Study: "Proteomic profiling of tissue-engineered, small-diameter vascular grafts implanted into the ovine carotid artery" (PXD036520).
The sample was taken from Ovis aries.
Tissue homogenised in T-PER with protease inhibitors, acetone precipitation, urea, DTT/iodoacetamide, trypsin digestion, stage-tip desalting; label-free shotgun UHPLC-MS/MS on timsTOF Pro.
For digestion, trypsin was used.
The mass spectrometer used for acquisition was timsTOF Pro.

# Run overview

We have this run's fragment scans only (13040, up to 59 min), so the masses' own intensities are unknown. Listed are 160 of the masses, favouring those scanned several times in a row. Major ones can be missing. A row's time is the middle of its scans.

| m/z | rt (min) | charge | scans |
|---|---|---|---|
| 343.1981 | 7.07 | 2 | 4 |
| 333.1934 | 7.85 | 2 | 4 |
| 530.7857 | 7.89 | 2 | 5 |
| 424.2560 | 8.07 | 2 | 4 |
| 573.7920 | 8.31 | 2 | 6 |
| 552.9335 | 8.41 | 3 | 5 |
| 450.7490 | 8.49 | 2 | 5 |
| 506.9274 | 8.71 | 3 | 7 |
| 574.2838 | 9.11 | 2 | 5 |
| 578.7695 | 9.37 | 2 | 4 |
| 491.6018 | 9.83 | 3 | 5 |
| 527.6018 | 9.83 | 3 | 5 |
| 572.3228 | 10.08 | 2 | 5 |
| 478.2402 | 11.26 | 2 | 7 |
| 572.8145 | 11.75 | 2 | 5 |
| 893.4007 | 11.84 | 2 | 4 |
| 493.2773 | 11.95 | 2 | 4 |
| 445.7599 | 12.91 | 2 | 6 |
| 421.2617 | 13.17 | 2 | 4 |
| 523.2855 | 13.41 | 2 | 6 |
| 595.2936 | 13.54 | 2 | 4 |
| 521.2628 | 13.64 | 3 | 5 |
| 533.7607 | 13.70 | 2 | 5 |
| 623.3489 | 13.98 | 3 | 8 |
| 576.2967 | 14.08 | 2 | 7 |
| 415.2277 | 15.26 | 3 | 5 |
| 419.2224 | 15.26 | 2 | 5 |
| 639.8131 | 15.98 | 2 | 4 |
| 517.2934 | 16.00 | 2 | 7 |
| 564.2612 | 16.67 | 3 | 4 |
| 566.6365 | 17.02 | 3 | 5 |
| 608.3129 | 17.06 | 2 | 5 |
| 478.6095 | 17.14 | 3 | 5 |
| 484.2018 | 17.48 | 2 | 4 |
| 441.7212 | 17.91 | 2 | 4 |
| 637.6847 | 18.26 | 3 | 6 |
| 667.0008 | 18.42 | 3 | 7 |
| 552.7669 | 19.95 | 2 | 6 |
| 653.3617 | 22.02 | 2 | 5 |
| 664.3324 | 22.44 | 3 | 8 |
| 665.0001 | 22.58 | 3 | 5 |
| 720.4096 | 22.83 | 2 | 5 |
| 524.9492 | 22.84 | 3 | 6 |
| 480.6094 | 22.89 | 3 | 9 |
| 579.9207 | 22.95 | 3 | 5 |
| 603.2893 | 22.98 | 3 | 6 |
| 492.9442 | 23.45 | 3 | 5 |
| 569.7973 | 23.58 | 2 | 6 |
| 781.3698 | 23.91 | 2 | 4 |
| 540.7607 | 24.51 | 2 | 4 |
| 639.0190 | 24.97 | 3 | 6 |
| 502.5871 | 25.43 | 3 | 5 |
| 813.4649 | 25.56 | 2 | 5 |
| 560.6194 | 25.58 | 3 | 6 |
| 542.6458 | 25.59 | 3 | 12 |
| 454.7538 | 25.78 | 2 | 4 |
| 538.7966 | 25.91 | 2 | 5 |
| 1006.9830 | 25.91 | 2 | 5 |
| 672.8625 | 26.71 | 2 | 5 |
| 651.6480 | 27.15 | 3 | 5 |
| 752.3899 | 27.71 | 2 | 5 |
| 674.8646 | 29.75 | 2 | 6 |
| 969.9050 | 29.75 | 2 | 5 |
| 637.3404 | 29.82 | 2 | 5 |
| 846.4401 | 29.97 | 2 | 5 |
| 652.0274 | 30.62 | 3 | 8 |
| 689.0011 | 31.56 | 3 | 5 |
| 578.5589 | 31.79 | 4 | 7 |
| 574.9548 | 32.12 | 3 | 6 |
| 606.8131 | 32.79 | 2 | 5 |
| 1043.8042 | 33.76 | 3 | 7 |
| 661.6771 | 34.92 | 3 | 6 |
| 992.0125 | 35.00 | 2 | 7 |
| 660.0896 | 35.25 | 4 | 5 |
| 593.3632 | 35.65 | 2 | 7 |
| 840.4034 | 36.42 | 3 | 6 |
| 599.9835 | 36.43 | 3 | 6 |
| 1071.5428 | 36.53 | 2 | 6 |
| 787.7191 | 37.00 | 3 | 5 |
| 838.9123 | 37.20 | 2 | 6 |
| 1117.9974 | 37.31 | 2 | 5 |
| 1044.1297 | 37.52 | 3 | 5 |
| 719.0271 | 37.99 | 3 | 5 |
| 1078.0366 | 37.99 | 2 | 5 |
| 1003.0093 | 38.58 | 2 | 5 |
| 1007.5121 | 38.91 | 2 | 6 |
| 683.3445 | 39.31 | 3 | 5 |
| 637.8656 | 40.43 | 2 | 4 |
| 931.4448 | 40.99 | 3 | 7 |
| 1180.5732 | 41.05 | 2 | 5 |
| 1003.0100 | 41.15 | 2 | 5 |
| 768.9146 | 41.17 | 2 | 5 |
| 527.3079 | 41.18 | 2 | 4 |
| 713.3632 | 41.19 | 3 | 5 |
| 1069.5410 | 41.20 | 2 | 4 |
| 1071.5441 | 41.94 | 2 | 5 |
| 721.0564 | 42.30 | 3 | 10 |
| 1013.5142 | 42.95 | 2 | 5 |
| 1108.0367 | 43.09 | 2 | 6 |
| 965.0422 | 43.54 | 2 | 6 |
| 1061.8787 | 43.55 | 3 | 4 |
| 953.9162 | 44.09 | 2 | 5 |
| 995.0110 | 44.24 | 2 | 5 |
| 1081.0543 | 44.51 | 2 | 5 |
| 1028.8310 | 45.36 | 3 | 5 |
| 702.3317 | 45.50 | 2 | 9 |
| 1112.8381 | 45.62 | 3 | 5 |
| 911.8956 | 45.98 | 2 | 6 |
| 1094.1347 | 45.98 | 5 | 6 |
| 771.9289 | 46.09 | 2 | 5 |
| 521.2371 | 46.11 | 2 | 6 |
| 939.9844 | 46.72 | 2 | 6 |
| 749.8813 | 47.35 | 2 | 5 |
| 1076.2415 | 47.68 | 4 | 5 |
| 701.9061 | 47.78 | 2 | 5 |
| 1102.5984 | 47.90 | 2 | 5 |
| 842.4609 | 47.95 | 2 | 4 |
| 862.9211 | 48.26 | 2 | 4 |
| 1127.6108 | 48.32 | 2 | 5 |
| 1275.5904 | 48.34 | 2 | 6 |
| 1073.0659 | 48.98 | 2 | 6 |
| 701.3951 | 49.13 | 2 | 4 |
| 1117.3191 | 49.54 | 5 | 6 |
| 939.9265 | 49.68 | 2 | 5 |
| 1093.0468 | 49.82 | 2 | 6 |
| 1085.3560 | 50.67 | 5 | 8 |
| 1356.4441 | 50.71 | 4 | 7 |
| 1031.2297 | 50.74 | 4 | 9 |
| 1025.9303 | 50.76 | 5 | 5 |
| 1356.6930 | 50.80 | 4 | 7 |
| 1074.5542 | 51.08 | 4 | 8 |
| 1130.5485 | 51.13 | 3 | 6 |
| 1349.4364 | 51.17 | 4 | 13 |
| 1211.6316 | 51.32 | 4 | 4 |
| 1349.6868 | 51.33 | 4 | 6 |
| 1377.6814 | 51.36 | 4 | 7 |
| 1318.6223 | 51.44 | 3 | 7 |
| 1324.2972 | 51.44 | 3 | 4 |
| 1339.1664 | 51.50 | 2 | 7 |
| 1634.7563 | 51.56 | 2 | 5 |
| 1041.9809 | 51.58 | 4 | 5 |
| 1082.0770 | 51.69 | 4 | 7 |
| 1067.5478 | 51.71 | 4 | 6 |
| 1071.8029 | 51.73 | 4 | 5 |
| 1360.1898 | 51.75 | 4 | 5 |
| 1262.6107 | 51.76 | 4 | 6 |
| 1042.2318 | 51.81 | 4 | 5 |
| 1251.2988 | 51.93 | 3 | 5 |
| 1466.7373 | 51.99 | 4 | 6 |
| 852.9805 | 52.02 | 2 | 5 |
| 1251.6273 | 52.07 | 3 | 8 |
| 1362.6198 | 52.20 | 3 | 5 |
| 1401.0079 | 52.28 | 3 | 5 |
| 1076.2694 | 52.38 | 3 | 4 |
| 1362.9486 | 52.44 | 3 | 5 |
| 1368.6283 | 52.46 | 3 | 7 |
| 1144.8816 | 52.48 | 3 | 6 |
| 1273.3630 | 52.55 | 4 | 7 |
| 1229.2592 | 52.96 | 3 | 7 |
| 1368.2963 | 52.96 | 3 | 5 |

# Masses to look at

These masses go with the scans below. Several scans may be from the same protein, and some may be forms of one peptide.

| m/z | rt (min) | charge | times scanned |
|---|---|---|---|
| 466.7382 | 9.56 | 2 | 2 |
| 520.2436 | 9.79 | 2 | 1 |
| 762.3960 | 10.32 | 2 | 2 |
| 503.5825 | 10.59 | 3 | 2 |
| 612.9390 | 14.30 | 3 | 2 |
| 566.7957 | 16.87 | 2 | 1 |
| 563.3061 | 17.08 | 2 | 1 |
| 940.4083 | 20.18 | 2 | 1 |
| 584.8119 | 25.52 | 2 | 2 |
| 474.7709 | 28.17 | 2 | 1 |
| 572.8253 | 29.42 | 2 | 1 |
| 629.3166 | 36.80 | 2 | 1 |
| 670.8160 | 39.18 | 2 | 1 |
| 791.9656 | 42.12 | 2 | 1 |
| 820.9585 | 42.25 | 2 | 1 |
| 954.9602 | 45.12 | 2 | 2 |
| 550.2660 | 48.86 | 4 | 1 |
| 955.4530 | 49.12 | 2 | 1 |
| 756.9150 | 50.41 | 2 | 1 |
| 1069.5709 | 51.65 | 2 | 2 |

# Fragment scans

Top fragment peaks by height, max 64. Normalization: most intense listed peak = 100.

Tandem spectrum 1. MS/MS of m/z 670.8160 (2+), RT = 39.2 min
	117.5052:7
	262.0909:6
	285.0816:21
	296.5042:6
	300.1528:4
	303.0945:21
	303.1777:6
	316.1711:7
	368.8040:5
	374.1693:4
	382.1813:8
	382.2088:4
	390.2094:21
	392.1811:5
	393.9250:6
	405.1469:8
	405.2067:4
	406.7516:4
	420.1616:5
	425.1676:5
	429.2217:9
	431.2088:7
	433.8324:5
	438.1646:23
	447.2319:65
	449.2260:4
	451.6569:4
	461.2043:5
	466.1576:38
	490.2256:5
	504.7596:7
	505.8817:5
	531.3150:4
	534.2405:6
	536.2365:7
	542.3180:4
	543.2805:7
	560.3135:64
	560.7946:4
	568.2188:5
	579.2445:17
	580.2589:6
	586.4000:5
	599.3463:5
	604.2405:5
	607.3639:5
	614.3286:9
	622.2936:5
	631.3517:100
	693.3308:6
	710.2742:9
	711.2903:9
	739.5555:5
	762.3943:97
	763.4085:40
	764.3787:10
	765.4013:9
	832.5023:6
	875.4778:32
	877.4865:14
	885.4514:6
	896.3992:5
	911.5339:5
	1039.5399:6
Peak labels:
303.1777 → y_2
390.2094 → y_3
447.2319 → y_4
560.3135 → y_5
631.3517 → y_6
762.3943 → y_7
875.4778 → y_8
303.0945 → b_3
466.1576 → b_4
579.2445 → b_5
710.2742 → b_6
429.2217 → y_4-H2O
614.3286 → y_6-NH3
285.0816 → b_3-H2O
438.1646 → a_4
316.1711 → int LMA
392.1811 → int DYL
Top candidate: [+43.0058]-GSDYLMALGSQR [highly likely, 90%]

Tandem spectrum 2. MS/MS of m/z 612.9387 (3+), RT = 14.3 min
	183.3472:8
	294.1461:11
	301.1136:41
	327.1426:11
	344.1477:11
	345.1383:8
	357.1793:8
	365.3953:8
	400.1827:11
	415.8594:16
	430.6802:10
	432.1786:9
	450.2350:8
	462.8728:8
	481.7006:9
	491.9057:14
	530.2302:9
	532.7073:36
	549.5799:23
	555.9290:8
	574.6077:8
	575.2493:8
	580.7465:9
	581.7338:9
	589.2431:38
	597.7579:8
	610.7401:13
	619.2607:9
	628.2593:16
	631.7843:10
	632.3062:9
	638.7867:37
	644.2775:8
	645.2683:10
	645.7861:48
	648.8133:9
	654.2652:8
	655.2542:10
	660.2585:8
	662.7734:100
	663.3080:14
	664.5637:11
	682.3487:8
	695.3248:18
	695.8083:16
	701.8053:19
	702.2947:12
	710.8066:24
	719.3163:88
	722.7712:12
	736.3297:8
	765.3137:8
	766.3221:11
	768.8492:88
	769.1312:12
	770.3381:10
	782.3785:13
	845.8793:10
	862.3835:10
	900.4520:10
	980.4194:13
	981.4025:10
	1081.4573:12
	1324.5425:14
Peak labels:
628.2593 → y_5
765.3137 → y_6
1081.4573 → y_9
1324.5425 → y_11
662.7734 → y_11^2
719.3163 → y_12^2
768.8492 → y_13^2
301.1136 → b_3
400.1827 → b_4
481.7006 → y_8-H2O^2
654.2652 → y_11-NH3^2
710.8066 → y_12-NH3^2
344.1477 → int DDL
345.1383 → int NET
357.1793 → int INE
Top candidate: DGQVINETSQHHDDLE [highly likely, 90%]

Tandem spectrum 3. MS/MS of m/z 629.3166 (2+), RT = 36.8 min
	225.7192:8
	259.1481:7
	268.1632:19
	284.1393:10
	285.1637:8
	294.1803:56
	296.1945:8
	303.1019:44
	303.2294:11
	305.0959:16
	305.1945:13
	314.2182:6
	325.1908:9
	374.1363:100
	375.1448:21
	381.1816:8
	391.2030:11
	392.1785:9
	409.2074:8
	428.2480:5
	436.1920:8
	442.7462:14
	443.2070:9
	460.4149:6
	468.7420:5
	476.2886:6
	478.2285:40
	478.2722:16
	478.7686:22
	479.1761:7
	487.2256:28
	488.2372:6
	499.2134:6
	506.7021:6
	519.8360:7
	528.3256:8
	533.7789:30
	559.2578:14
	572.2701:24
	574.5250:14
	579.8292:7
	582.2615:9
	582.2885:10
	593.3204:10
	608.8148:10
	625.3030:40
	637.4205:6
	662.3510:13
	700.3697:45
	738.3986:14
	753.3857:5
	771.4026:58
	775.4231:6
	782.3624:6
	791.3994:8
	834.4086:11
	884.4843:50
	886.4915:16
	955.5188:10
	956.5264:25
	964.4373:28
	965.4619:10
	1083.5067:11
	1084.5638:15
Peak labels:
294.1803 → y_2
409.2074 → y_3
572.2701 → y_4
700.3697 → y_5
771.4026 → y_6
884.4843 → y_7
442.7462 → y_7^2
955.5188 → y_8
1084.5638 → y_9
303.1019 → b_2
374.1363 → b_3
487.2256 → b_4
964.4373 → b_8
392.1785 → y_3-NH3
753.3857 → y_6-H2O
533.7789 → y_9-H2O^2
476.2886 → int IAKY
478.2285 → int AKYD
Top candidate: [+42.0106]-MEAIAKYDFK [almost certain, 99%]

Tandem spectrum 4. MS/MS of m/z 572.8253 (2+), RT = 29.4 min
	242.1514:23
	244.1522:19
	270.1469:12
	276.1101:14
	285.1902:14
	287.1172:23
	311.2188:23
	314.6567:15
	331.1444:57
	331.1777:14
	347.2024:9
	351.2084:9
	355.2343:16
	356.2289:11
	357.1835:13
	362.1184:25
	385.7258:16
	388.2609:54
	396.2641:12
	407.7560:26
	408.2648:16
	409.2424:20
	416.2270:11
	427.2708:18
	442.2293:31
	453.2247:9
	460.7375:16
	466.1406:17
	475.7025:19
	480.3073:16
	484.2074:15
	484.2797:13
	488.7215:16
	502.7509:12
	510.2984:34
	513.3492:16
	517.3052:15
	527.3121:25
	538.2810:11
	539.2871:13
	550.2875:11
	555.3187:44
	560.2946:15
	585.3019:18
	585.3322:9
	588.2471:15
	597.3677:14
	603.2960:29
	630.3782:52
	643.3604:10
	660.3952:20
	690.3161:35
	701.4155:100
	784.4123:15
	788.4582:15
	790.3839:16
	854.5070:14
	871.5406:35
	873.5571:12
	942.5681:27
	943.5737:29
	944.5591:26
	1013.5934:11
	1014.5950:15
Peak labels:
388.2609 → y_3
517.3052 → y_4
630.3782 → y_5
701.4155 → y_6
351.2084 → y_6^2
407.7560 → y_7^2
871.5406 → y_8
942.5681 → y_9
1013.5934 → y_10
331.1444 → b_4
854.5070 → y_8-NH3
242.1514 → int AGI
355.2343 → int GIAL
484.2797 → int LELQ
943.5737 → y_9 13C
Top candidate: MAAGIALELQK [almost certain, 99%]

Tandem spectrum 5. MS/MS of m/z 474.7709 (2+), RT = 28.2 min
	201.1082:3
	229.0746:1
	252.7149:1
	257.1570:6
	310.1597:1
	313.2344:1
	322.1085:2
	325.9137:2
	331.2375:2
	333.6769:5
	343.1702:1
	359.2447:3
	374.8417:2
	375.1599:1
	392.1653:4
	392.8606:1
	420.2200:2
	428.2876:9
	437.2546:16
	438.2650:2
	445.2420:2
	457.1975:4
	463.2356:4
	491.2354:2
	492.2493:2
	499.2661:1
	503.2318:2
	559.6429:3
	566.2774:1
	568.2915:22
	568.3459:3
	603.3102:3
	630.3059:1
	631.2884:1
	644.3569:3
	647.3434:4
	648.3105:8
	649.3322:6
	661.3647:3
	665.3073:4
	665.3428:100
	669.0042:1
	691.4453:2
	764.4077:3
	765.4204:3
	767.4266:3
Peak labels:
437.2546 → y_3
568.2915 → y_4
665.3428 → y_5
764.4077 → y_6
257.1570 → y_2-NH3
420.2200 → y_3-NH3
648.3105 → y_5-NH3
392.1653 → int PMY
491.2354 → int VPMY
Top candidate: ALVPMYVR [almost certain, 98%]

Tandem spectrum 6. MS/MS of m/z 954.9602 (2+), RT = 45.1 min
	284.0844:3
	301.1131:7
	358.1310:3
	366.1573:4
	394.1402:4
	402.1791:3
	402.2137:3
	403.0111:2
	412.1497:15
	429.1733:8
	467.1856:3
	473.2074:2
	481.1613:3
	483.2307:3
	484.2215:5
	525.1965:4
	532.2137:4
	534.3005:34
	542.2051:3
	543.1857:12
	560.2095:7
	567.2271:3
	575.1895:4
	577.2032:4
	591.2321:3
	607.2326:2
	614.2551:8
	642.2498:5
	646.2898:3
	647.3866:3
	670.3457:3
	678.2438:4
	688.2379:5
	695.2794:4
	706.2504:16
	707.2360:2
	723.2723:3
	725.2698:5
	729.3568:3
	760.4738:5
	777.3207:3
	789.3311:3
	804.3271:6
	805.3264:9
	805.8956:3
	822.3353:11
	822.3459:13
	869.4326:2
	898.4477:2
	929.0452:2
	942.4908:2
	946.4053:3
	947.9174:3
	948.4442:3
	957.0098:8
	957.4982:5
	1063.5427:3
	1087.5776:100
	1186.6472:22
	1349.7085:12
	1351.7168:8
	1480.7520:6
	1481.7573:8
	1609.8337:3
Peak labels:
534.3005 → y_4
647.3866 → y_5
760.4738 → y_6
1087.5776 → y_9
1186.6472 → y_10
1349.7085 → y_11
1480.7520 → y_12
869.4326 → y_15^2
301.1131 → b_3
358.1310 → b_4
429.1733 → b_5
560.2095 → b_6
723.2723 → b_7
822.3459 → b_8
284.0844 → b_3-NH3
412.1497 → b_5-NH3
542.2051 → b_6-H2O
543.1857 → b_6-NH3
706.2504 → b_7-NH3
804.3271 → b_8-H2O
805.3264 → b_8-NH3
695.2794 → a_7
1481.7573 → y_12 13C
Top candidate: NGEGAMYVPDDLLPVYR [almost certain, 99%]

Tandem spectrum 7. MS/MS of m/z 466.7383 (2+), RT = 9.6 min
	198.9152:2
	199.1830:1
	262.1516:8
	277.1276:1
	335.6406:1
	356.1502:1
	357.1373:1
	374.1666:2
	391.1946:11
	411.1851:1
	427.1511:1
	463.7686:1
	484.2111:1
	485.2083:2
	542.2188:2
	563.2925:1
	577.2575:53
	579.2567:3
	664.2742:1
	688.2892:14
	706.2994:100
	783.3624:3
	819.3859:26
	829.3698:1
Peak labels:
262.1516 → y_2
391.1946 → y_3
577.2575 → y_5
706.2994 → y_6
819.3859 → y_7
374.1666 → y_3-NH3
688.2892 → y_6-H2O
199.1830 → a_2
Top candidate: LLEGEESR [almost certain, 99%]

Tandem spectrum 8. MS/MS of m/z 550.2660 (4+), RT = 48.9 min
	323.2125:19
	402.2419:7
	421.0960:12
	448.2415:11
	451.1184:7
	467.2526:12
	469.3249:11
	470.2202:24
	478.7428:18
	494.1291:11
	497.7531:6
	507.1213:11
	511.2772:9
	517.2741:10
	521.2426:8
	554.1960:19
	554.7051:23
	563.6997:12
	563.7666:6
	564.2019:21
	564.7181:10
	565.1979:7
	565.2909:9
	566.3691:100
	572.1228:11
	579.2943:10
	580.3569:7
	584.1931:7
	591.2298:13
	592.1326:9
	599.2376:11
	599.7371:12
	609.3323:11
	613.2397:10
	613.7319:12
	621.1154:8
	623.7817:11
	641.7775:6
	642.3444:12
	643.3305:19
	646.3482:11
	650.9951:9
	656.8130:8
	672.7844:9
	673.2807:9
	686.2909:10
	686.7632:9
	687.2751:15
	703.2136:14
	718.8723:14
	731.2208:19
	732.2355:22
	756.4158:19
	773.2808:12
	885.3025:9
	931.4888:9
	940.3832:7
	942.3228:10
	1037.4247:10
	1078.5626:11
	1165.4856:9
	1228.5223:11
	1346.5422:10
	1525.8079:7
Peak labels:
643.3305 → y_4
756.4158 → y_5
579.2943 → y_8^2
521.2426 → b_8^2
Top candidate: YEVRWSGYTHYLFWYK [about even, 40%]; or something else [about even, 60%]

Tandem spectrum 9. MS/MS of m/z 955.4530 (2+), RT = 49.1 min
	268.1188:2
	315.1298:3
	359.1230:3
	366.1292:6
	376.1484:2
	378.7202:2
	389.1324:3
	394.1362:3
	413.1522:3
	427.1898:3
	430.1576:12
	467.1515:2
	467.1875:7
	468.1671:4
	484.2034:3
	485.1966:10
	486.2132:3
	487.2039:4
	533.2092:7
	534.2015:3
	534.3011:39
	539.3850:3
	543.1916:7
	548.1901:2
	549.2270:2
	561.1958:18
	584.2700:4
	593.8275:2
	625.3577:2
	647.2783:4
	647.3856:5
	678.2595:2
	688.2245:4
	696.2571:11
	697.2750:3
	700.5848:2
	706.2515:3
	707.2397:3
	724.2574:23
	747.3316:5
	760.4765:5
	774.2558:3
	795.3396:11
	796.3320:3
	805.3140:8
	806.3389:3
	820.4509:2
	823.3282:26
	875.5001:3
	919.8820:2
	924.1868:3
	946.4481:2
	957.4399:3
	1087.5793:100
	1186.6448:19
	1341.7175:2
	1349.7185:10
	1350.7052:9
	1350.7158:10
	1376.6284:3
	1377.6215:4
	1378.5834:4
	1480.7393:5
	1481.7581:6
Relative to scan 6, this peptide measures about 0.99 Da heavier. The peaks in common include that scan's y_4, y_5, y_6, y_9, y_10, y_11 and y_12. Shifted by that mass: scan 6's b_4 to 359.1230, b_5 to 430.1576, b_6 to 561.1958, b_7 to 724.2574, b_8 to 823.3282.
Peak labels:
534.3011 → y_4
647.3856 → y_5
760.4765 → y_6
875.5001 → y_7
1087.5793 → y_9
1186.6448 → y_10
593.8275 → y_10^2
1349.7185 → y_11
1480.7393 → y_12
359.1230 → b_4
430.1576 → b_5
561.1958 → b_6
724.2574 → b_7
823.3282 → b_8
1376.6284 → b_13
543.1916 → b_6-H2O
706.2515 → b_7-H2O
707.2397 → b_7-NH3
805.3140 → b_8-H2O
795.3396 → a_8
946.4481 → p-H2O^2
315.1298 → int GEGA
1350.7158 → y_11 13C
1377.6215 → b_13 13C
Top candidate: N[+0.9840]GEGAMYVPDDLLPVYR [highly likely, 95%]

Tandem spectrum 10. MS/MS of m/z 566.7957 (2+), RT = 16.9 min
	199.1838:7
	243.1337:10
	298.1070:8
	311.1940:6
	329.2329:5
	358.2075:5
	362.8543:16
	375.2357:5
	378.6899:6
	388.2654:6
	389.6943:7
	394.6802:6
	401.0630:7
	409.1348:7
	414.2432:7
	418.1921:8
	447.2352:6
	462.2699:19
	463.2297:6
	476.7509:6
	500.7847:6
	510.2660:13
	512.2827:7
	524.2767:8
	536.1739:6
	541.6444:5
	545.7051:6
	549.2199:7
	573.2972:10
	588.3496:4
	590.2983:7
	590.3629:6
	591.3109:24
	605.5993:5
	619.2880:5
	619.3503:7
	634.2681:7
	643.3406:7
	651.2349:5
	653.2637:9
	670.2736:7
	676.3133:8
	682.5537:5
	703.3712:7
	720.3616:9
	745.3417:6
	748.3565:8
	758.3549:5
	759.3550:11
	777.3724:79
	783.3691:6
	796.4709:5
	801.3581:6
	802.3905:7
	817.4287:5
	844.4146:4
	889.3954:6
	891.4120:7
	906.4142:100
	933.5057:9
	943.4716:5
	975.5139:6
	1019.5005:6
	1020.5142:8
Against scan 7, this peptide measures about 200.11 Da heavier. Shifted by that mass: scan 7's y_2 to 462.2699 (y_4 here), y_3 to 591.3109 (y_5 here), y_5 to 777.3724 (y_7 here), y_6 to 906.4142 (y_8 here), y_7 to 1019.5005 (y_9 here).
Peak labels:
375.2357 → y_3
462.2699 → y_4
591.3109 → y_5
720.3616 → y_6
777.3724 → y_7
906.4142 → y_8
1019.5005 → y_9
758.3549 → b_7
358.2075 → y_3-NH3
573.2972 → y_5-H2O
759.3550 → y_7-H2O
889.3954 → y_8-NH3
524.2767 → b_5-H2O
199.1838 → a_2
243.1337 → int LE
Top candidate: LLEGEESRIS [almost certain, 99%]

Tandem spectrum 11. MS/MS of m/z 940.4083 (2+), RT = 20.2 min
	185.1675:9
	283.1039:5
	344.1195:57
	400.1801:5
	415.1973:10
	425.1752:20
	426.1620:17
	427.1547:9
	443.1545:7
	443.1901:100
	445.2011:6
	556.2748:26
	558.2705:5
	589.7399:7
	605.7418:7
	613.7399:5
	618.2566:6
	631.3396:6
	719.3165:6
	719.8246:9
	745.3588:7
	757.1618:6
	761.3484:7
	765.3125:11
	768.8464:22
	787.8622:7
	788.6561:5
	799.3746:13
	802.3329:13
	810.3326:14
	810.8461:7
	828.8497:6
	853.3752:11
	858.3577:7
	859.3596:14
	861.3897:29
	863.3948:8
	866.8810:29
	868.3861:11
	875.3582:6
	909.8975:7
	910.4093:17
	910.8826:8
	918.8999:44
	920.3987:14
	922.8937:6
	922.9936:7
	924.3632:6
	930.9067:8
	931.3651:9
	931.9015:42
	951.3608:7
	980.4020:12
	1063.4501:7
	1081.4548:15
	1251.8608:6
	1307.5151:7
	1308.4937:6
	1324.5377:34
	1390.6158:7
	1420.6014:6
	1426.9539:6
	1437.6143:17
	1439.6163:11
Relative to scan 2, this peptide measures about 43.01 Da heavier. Recurring here: scan 2's y_6, y_9, y_11, y_12^2 and y_13^2. Moved by the same mass: that scan's b_3 to 344.1195, b_4 to 443.1901.
Peak labels:
765.3125 → y_6
980.4020 → y_8
1081.4548 → y_9
605.7418 → y_10^2
1324.5377 → y_11
1437.6143 → y_12
719.3165 → y_12^2
768.8464 → y_13^2
861.3897 → y_15^2
344.1195 → b_3
443.1901 → b_4
556.2748 → b_5
810.3326 → b_14^2
866.8810 → b_15^2
875.3582 → y_7-H2O
1063.4501 → y_9-H2O
1307.5151 → y_11-NH3
1420.6014 → y_12-NH3
425.1752 → b_4-H2O
426.1620 → b_4-NH3
618.2566 → b_11-NH3^2
858.3577 → b_15-NH3^2
931.9015 → p-NH3^2
719.8246 → y_12^2 13C
Top candidate: [+43.0058]-DGQVINETSQHHDDLE [highly likely, 85%]; or something else [less likely, 15%]

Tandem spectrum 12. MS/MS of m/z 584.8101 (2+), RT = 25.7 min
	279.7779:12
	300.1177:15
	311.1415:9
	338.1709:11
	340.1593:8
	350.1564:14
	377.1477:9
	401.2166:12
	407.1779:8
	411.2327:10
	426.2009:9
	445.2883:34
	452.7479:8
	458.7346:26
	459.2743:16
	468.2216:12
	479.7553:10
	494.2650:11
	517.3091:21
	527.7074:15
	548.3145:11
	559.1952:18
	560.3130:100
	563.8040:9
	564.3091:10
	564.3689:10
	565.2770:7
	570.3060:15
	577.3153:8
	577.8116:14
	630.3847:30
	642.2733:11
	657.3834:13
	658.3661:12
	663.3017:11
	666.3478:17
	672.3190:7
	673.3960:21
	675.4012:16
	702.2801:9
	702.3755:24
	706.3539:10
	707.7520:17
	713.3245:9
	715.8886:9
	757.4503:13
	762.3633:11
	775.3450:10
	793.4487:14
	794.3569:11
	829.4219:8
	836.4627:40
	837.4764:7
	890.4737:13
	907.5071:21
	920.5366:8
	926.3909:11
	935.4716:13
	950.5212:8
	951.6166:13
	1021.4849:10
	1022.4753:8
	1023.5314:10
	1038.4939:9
Peak labels:
445.2883 → y_3
560.3130 → y_4
673.3960 → y_5
836.4627 → y_6
950.5212 → y_7
Top candidate: FANYIDK[+43.0058]VR [highly likely, 85%]; or something else [less likely, 15%]

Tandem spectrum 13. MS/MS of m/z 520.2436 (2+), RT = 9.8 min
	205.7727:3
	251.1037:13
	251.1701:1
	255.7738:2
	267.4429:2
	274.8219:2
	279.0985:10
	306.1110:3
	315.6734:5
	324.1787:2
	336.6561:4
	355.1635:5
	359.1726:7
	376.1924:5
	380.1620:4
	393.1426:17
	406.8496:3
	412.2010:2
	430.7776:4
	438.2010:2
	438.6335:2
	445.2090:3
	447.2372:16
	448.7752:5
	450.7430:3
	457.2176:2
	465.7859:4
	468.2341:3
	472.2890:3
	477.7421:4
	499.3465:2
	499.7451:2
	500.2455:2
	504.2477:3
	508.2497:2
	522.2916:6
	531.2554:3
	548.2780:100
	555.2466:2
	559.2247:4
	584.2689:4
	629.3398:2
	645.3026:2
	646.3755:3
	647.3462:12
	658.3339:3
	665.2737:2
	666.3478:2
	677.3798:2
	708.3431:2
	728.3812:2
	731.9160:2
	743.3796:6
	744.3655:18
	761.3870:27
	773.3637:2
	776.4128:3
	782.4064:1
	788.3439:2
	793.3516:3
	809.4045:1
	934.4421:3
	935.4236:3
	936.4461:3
Peak labels:
376.1924 → y_3
447.2372 → y_4
548.2780 → y_5
647.3462 → y_6
324.1787 → y_6^2
761.3870 → y_7
279.0985 → b_2
393.1426 → b_3
359.1726 → y_3-NH3
531.2554 → y_5-NH3
629.3398 → y_6-H2O
743.3796 → y_7-H2O
744.3655 → y_7-NH3
251.1037 → a_2
Top candidate: DYNVTANSR [almost certain, 99%]

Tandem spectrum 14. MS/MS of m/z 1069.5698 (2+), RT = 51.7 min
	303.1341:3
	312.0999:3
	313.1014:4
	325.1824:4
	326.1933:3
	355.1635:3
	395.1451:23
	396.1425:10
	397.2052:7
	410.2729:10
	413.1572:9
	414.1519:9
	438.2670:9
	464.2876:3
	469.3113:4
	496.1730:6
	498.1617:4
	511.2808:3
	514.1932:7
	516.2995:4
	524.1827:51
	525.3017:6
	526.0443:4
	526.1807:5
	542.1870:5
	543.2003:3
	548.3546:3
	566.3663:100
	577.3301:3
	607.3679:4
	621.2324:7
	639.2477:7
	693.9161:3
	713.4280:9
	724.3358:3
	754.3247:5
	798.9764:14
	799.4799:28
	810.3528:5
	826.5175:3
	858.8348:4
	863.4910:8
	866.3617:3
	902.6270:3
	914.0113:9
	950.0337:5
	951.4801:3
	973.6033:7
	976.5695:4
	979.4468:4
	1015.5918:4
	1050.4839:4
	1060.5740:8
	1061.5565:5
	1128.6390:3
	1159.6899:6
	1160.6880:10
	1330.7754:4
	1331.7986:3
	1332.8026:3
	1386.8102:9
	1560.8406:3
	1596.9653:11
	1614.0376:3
Peak labels:
469.3113 → y_4
566.3663 → y_5
713.4280 → y_6
826.5175 → y_7
973.6033 → y_8
1159.6899 → y_10
1386.8102 → y_13
693.9161 → y_13^2
1596.9653 → y_15
798.9764 → y_15^2
863.4910 → y_16^2
914.0113 → y_17^2
312.0999 → b_3
413.1572 → b_4
542.1870 → b_5
639.2477 → b_6
866.3617 → b_9
979.4468 → b_10
395.1451 → b_4-H2O
524.1827 → b_5-H2O
621.2324 → b_6-H2O
514.1932 → a_5
1060.5740 → p-H2O^2
397.2052 → int EPLG
438.2670 → int PLGGL
525.3017 → int PLGGLS
Top candidate: C[+39.9949]PATEPLGGLSVFIFPPKPK [more likely than not, 70%]; or something else [less likely, 30%]

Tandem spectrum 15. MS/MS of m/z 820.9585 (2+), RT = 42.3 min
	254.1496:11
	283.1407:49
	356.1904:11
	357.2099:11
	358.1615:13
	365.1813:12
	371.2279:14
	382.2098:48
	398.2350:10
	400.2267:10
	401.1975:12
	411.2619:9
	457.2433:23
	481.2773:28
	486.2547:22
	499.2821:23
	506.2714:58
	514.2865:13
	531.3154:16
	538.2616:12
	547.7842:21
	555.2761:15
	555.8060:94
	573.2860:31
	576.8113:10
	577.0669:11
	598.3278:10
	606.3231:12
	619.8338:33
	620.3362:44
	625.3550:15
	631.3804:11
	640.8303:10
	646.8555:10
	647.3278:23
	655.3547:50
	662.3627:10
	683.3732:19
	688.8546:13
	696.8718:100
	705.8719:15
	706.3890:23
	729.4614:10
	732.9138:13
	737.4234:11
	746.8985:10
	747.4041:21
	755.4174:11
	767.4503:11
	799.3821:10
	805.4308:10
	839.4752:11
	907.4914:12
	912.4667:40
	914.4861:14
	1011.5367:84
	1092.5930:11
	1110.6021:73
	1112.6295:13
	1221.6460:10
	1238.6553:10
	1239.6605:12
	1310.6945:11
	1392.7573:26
Peak labels:
531.3154 → y_5
357.2099 → b_3
486.2547 → b_4
573.2860 → b_5
799.3821 → b_7
912.4667 → b_8
1011.5367 → b_9
506.2714 → b_9^2
1110.6021 → b_10
555.8060 → b_10^2
1238.6553 → b_11
619.8338 → b_11^2
655.3547 → b_12^2
705.8719 → b_13^2
755.4174 → b_14^2
514.2865 → y_5-NH3
555.2761 → b_5-H2O
1092.5930 → b_10-H2O
1221.6460 → b_11-NH3
696.8718 → b_13-H2O^2
746.8985 → b_14-NH3^2
358.1615 → int DIE
620.3362 → b_11^2 13C
1239.6605 → b_11 13C
Top candidate: KDIESPEIVVQATVL [almost certain, 99%]

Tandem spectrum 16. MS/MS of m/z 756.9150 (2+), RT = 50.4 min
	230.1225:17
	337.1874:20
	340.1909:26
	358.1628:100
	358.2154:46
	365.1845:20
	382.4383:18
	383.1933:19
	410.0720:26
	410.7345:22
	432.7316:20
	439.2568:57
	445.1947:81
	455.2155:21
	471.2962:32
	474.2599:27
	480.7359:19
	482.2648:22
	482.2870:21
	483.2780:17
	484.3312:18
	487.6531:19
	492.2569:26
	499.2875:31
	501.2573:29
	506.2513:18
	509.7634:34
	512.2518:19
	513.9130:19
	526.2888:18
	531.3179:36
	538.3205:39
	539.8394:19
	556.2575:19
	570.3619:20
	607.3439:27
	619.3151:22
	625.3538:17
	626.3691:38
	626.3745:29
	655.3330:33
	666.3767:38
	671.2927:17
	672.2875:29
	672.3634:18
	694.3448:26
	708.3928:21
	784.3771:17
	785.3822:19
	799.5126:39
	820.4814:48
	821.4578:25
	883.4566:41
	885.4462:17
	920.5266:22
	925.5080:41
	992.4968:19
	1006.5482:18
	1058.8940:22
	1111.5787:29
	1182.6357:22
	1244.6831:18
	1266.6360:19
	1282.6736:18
Against scan 15, the neutral mass is about 128.09 Da lighter. The peaks in common include scan 15's y_5. Moved by the same mass: scan 15's b_4 to 358.1628 (b_3 here), b_5 to 445.1947 (b_4 here), b_7 to 671.2927 (b_6 here), b_8 to 784.3771 (b_7 here).
Peak labels:
531.3179 → y_5
358.1628 → b_3
445.1947 → b_4
671.2927 → b_6
784.3771 → b_7
Top candidate: DIESPEIVVQATVL [almost certain, 99%]

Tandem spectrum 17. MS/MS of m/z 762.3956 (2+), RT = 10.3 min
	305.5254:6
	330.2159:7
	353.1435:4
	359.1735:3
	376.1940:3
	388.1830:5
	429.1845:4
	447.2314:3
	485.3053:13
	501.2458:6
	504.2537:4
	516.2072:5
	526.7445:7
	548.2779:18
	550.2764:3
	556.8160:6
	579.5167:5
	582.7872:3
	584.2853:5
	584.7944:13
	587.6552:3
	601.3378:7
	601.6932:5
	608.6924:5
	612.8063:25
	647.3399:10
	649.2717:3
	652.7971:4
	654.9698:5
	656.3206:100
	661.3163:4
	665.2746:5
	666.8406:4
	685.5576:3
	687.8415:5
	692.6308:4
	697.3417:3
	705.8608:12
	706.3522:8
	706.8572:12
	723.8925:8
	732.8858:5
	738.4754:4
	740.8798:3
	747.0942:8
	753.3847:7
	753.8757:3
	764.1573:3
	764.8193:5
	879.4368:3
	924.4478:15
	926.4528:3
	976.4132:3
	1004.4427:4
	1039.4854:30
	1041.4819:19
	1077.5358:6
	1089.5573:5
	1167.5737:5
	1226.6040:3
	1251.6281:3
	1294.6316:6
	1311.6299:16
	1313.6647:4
Relative to scan 13, this peptide measures about 484.30 Da heavier. The peaks in common include that scan's y_3, y_4, y_5 and y_6.
Peak labels:
376.1940 → y_3
447.2314 → y_4
548.2779 → y_5
647.3399 → y_6
924.4478 → y_8
1039.4854 → y_9
1167.5737 → y_10
584.2853 → y_10^2
612.8063 → y_11^2
1311.6299 → y_12
656.3206 → y_12^2
705.8608 → y_13^2
485.3053 → b_5
359.1735 → y_3-NH3
697.3417 → y_13-NH3^2
753.3847 → p-H2O^2
753.8757 → p-NH3^2
388.1830 → int SGKD
Top candidate: IVSGKDYNVTANSR [almost certain, 99%]

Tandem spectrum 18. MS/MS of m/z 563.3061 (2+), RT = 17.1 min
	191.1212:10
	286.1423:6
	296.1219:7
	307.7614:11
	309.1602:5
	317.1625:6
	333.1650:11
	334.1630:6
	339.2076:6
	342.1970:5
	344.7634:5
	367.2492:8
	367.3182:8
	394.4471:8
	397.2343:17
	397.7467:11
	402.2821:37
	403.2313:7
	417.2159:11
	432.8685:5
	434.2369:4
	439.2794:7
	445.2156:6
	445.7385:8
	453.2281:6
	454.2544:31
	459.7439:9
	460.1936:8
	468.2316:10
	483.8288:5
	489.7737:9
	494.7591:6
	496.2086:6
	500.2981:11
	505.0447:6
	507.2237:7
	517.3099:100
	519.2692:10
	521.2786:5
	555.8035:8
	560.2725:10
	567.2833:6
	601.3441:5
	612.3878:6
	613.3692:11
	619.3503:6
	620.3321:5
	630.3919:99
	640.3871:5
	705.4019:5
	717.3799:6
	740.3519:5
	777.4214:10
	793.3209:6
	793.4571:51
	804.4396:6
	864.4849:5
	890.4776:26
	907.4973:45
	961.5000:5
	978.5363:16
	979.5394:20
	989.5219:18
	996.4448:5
Against scan 12, this peptide measures about 43.01 Da lighter. Moved by the same mass: scan 12's y_3 to 402.2821, y_4 to 517.3099, y_5 to 630.3919, y_6 to 793.4571, y_7 to 907.4973.
Peak labels:
402.2821 → y_3
517.3099 → y_4
630.3919 → y_5
793.4571 → y_6
397.2343 → y_6^2
907.4973 → y_7
454.2544 → y_7^2
978.5363 → y_8
489.7737 → y_8^2
612.3878 → y_5-H2O
613.3692 → y_5-NH3
890.4776 → y_7-NH3
445.7385 → y_7-NH3^2
191.1212 → a_2
Top candidate: FANYIDKVR [almost certain, 99%]

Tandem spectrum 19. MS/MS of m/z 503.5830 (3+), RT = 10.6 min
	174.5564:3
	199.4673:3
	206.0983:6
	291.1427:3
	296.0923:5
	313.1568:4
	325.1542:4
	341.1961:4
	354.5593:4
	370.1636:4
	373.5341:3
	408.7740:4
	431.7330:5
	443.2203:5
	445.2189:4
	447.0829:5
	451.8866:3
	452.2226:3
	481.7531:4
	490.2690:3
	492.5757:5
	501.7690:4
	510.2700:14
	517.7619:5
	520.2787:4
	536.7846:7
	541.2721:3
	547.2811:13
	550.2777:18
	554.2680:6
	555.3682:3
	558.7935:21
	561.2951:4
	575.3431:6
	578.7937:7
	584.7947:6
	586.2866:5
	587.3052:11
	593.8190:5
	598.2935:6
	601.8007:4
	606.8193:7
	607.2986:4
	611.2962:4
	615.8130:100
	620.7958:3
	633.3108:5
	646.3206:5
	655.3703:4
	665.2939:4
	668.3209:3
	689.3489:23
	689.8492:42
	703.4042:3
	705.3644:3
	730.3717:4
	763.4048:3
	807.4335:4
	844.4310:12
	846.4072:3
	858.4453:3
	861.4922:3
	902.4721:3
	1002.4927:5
Peak labels:
547.2811 → y_5
481.7531 → y_9^2
510.2700 → y_10^2
558.7935 → y_11^2
587.3052 → y_12^2
615.8130 → y_13^2
689.3489 → y_14^2
844.4310 → y_8-NH3
1002.4927 → y_10-NH3
550.2777 → y_11-NH3^2
578.7937 → y_12-NH3^2
606.8193 → y_13-H2O^2
607.2986 → y_13-NH3^2
341.1961 → int SRP
Top candidate: MFGGPGTASRPSSTR [almost certain, 99%]

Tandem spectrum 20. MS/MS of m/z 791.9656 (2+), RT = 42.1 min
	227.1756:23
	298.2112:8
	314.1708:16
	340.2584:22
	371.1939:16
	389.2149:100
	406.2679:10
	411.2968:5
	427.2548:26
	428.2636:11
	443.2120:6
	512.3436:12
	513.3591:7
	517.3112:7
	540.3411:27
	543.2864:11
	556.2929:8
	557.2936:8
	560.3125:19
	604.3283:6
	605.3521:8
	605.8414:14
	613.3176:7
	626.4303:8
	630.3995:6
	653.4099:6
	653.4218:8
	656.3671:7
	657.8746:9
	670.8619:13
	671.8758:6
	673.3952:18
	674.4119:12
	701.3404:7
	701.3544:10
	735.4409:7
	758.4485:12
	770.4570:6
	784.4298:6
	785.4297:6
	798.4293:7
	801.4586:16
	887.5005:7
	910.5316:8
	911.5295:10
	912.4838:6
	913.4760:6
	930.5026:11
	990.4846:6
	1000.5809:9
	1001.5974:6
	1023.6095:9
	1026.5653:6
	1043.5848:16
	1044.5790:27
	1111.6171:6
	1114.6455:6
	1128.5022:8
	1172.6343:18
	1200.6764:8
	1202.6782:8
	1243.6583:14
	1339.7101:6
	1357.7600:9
Peak labels:
389.2149 → y_4
560.3125 → y_5
673.3952 → y_6
801.4586 → y_7
930.5026 → y_8
1043.5848 → y_9
1172.6343 → y_10
1243.6583 → y_11
227.1756 → b_2
340.2584 → b_3
411.2968 → b_4
540.3411 → b_5
653.4218 → b_6
910.5316 → b_8
1023.6095 → b_9
543.2864 → y_5-NH3
656.3671 → y_6-NH3
784.4298 → y_7-NH3
912.4838 → y_8-H2O
913.4760 → y_8-NH3
1026.5653 → y_9-NH3
1339.7101 → y_12-NH3
512.3436 → a_5
298.2112 → int LLA
314.1708 → int LAE
371.1939 → int LEQ
427.2548 → int LLAE
443.2120 → int AELE
Top candidate: ILLAELEQLK[+43.0058]GQGK [highly likely, 90%]

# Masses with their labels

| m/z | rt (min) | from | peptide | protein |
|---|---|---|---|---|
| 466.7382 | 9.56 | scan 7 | LLEGEESR | Vimentin (A0A6P3EK74) |
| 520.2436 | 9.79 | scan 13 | DYNVTANSR | LDHA |
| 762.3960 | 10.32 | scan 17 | IVSGKDYNVTANSR | LDHA |
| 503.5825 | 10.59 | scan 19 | MFGGPGTASRPSSTR | Vimentin (A0A6P3EK74) |
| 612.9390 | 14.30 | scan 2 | DGQVINETSQHHDDLE | Vimentin (A0A6P3EK74) |
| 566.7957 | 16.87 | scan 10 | LLEGEESRIS | Vimentin (A0A6P3EK74) |
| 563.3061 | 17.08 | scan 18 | FANYIDKVR | Vimentin (A0A6P3EK74) |
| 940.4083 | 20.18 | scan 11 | [+43.0058]-DGQVINETSQHHDDLE | Vimentin (A0A6P3EK74) |
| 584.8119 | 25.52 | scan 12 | FANYIDK[+43.0058]VR | Vimentin (A0A6P3EK74) |
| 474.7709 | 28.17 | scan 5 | ALVPMYVR | POR |
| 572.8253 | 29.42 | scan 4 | MAAGIALELQK | Carboxypeptidase (A0A836CYI1) |
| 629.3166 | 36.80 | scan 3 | [+42.0106]-MEAIAKYDFK | Uncharacterized protein (A0AC11E4X0) |
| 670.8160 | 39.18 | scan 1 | [+43.0058]-GSDYLMALGSQR | PDXK |
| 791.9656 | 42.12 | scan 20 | ILLAELEQLK[+43.0058]GQGK | Vimentin (A0A6P3EK74) |
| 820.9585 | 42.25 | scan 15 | KDIESPEIVVQATVL | PDXK |
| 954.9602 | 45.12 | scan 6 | NGEGAMYVPDDLLPVYR | PDXK |
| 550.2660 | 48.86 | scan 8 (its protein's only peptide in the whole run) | YEVRWSGYTHYLFWYK (only a guess) | Uncharacterized protein (A0AC11CTU9), if the peptide is right (rests on one peptide) |
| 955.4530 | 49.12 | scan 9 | N[+0.9840]GEGAMYVPDDLLPVYR | PDXK |
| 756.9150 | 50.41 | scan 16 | DIESPEIVVQATVL | PDXK |
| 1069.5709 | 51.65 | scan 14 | C[+39.9949]PATEPLGGLSVFIFPPKPK (uncertain) | Ig mu chain C region (A0A835ZX73), if the peptide is right |

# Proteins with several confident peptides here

- Scans 1, 6, 9, 15 and 16: 4 peptides of Pyridoxal kinase (PDXK, P82197). These scans cover residues 121-137, 195-206 and 298-312 of its 312 residues.
- Scans 2, 7, 10, 11, 12, 18, 19 and 20: 6 peptides of Vimentin (JEQ12_004197, A0A6P3EK74). These scans cover residues 14-28, 114-122, 130-143, 403-412 and 451-466 of its 466 residues.
- Scans 13 and 17: 2 peptides of Lactate dehydrogenase A (LDHA, A0AC11ENG0). These scans cover residues 168-181 of its 423 residues.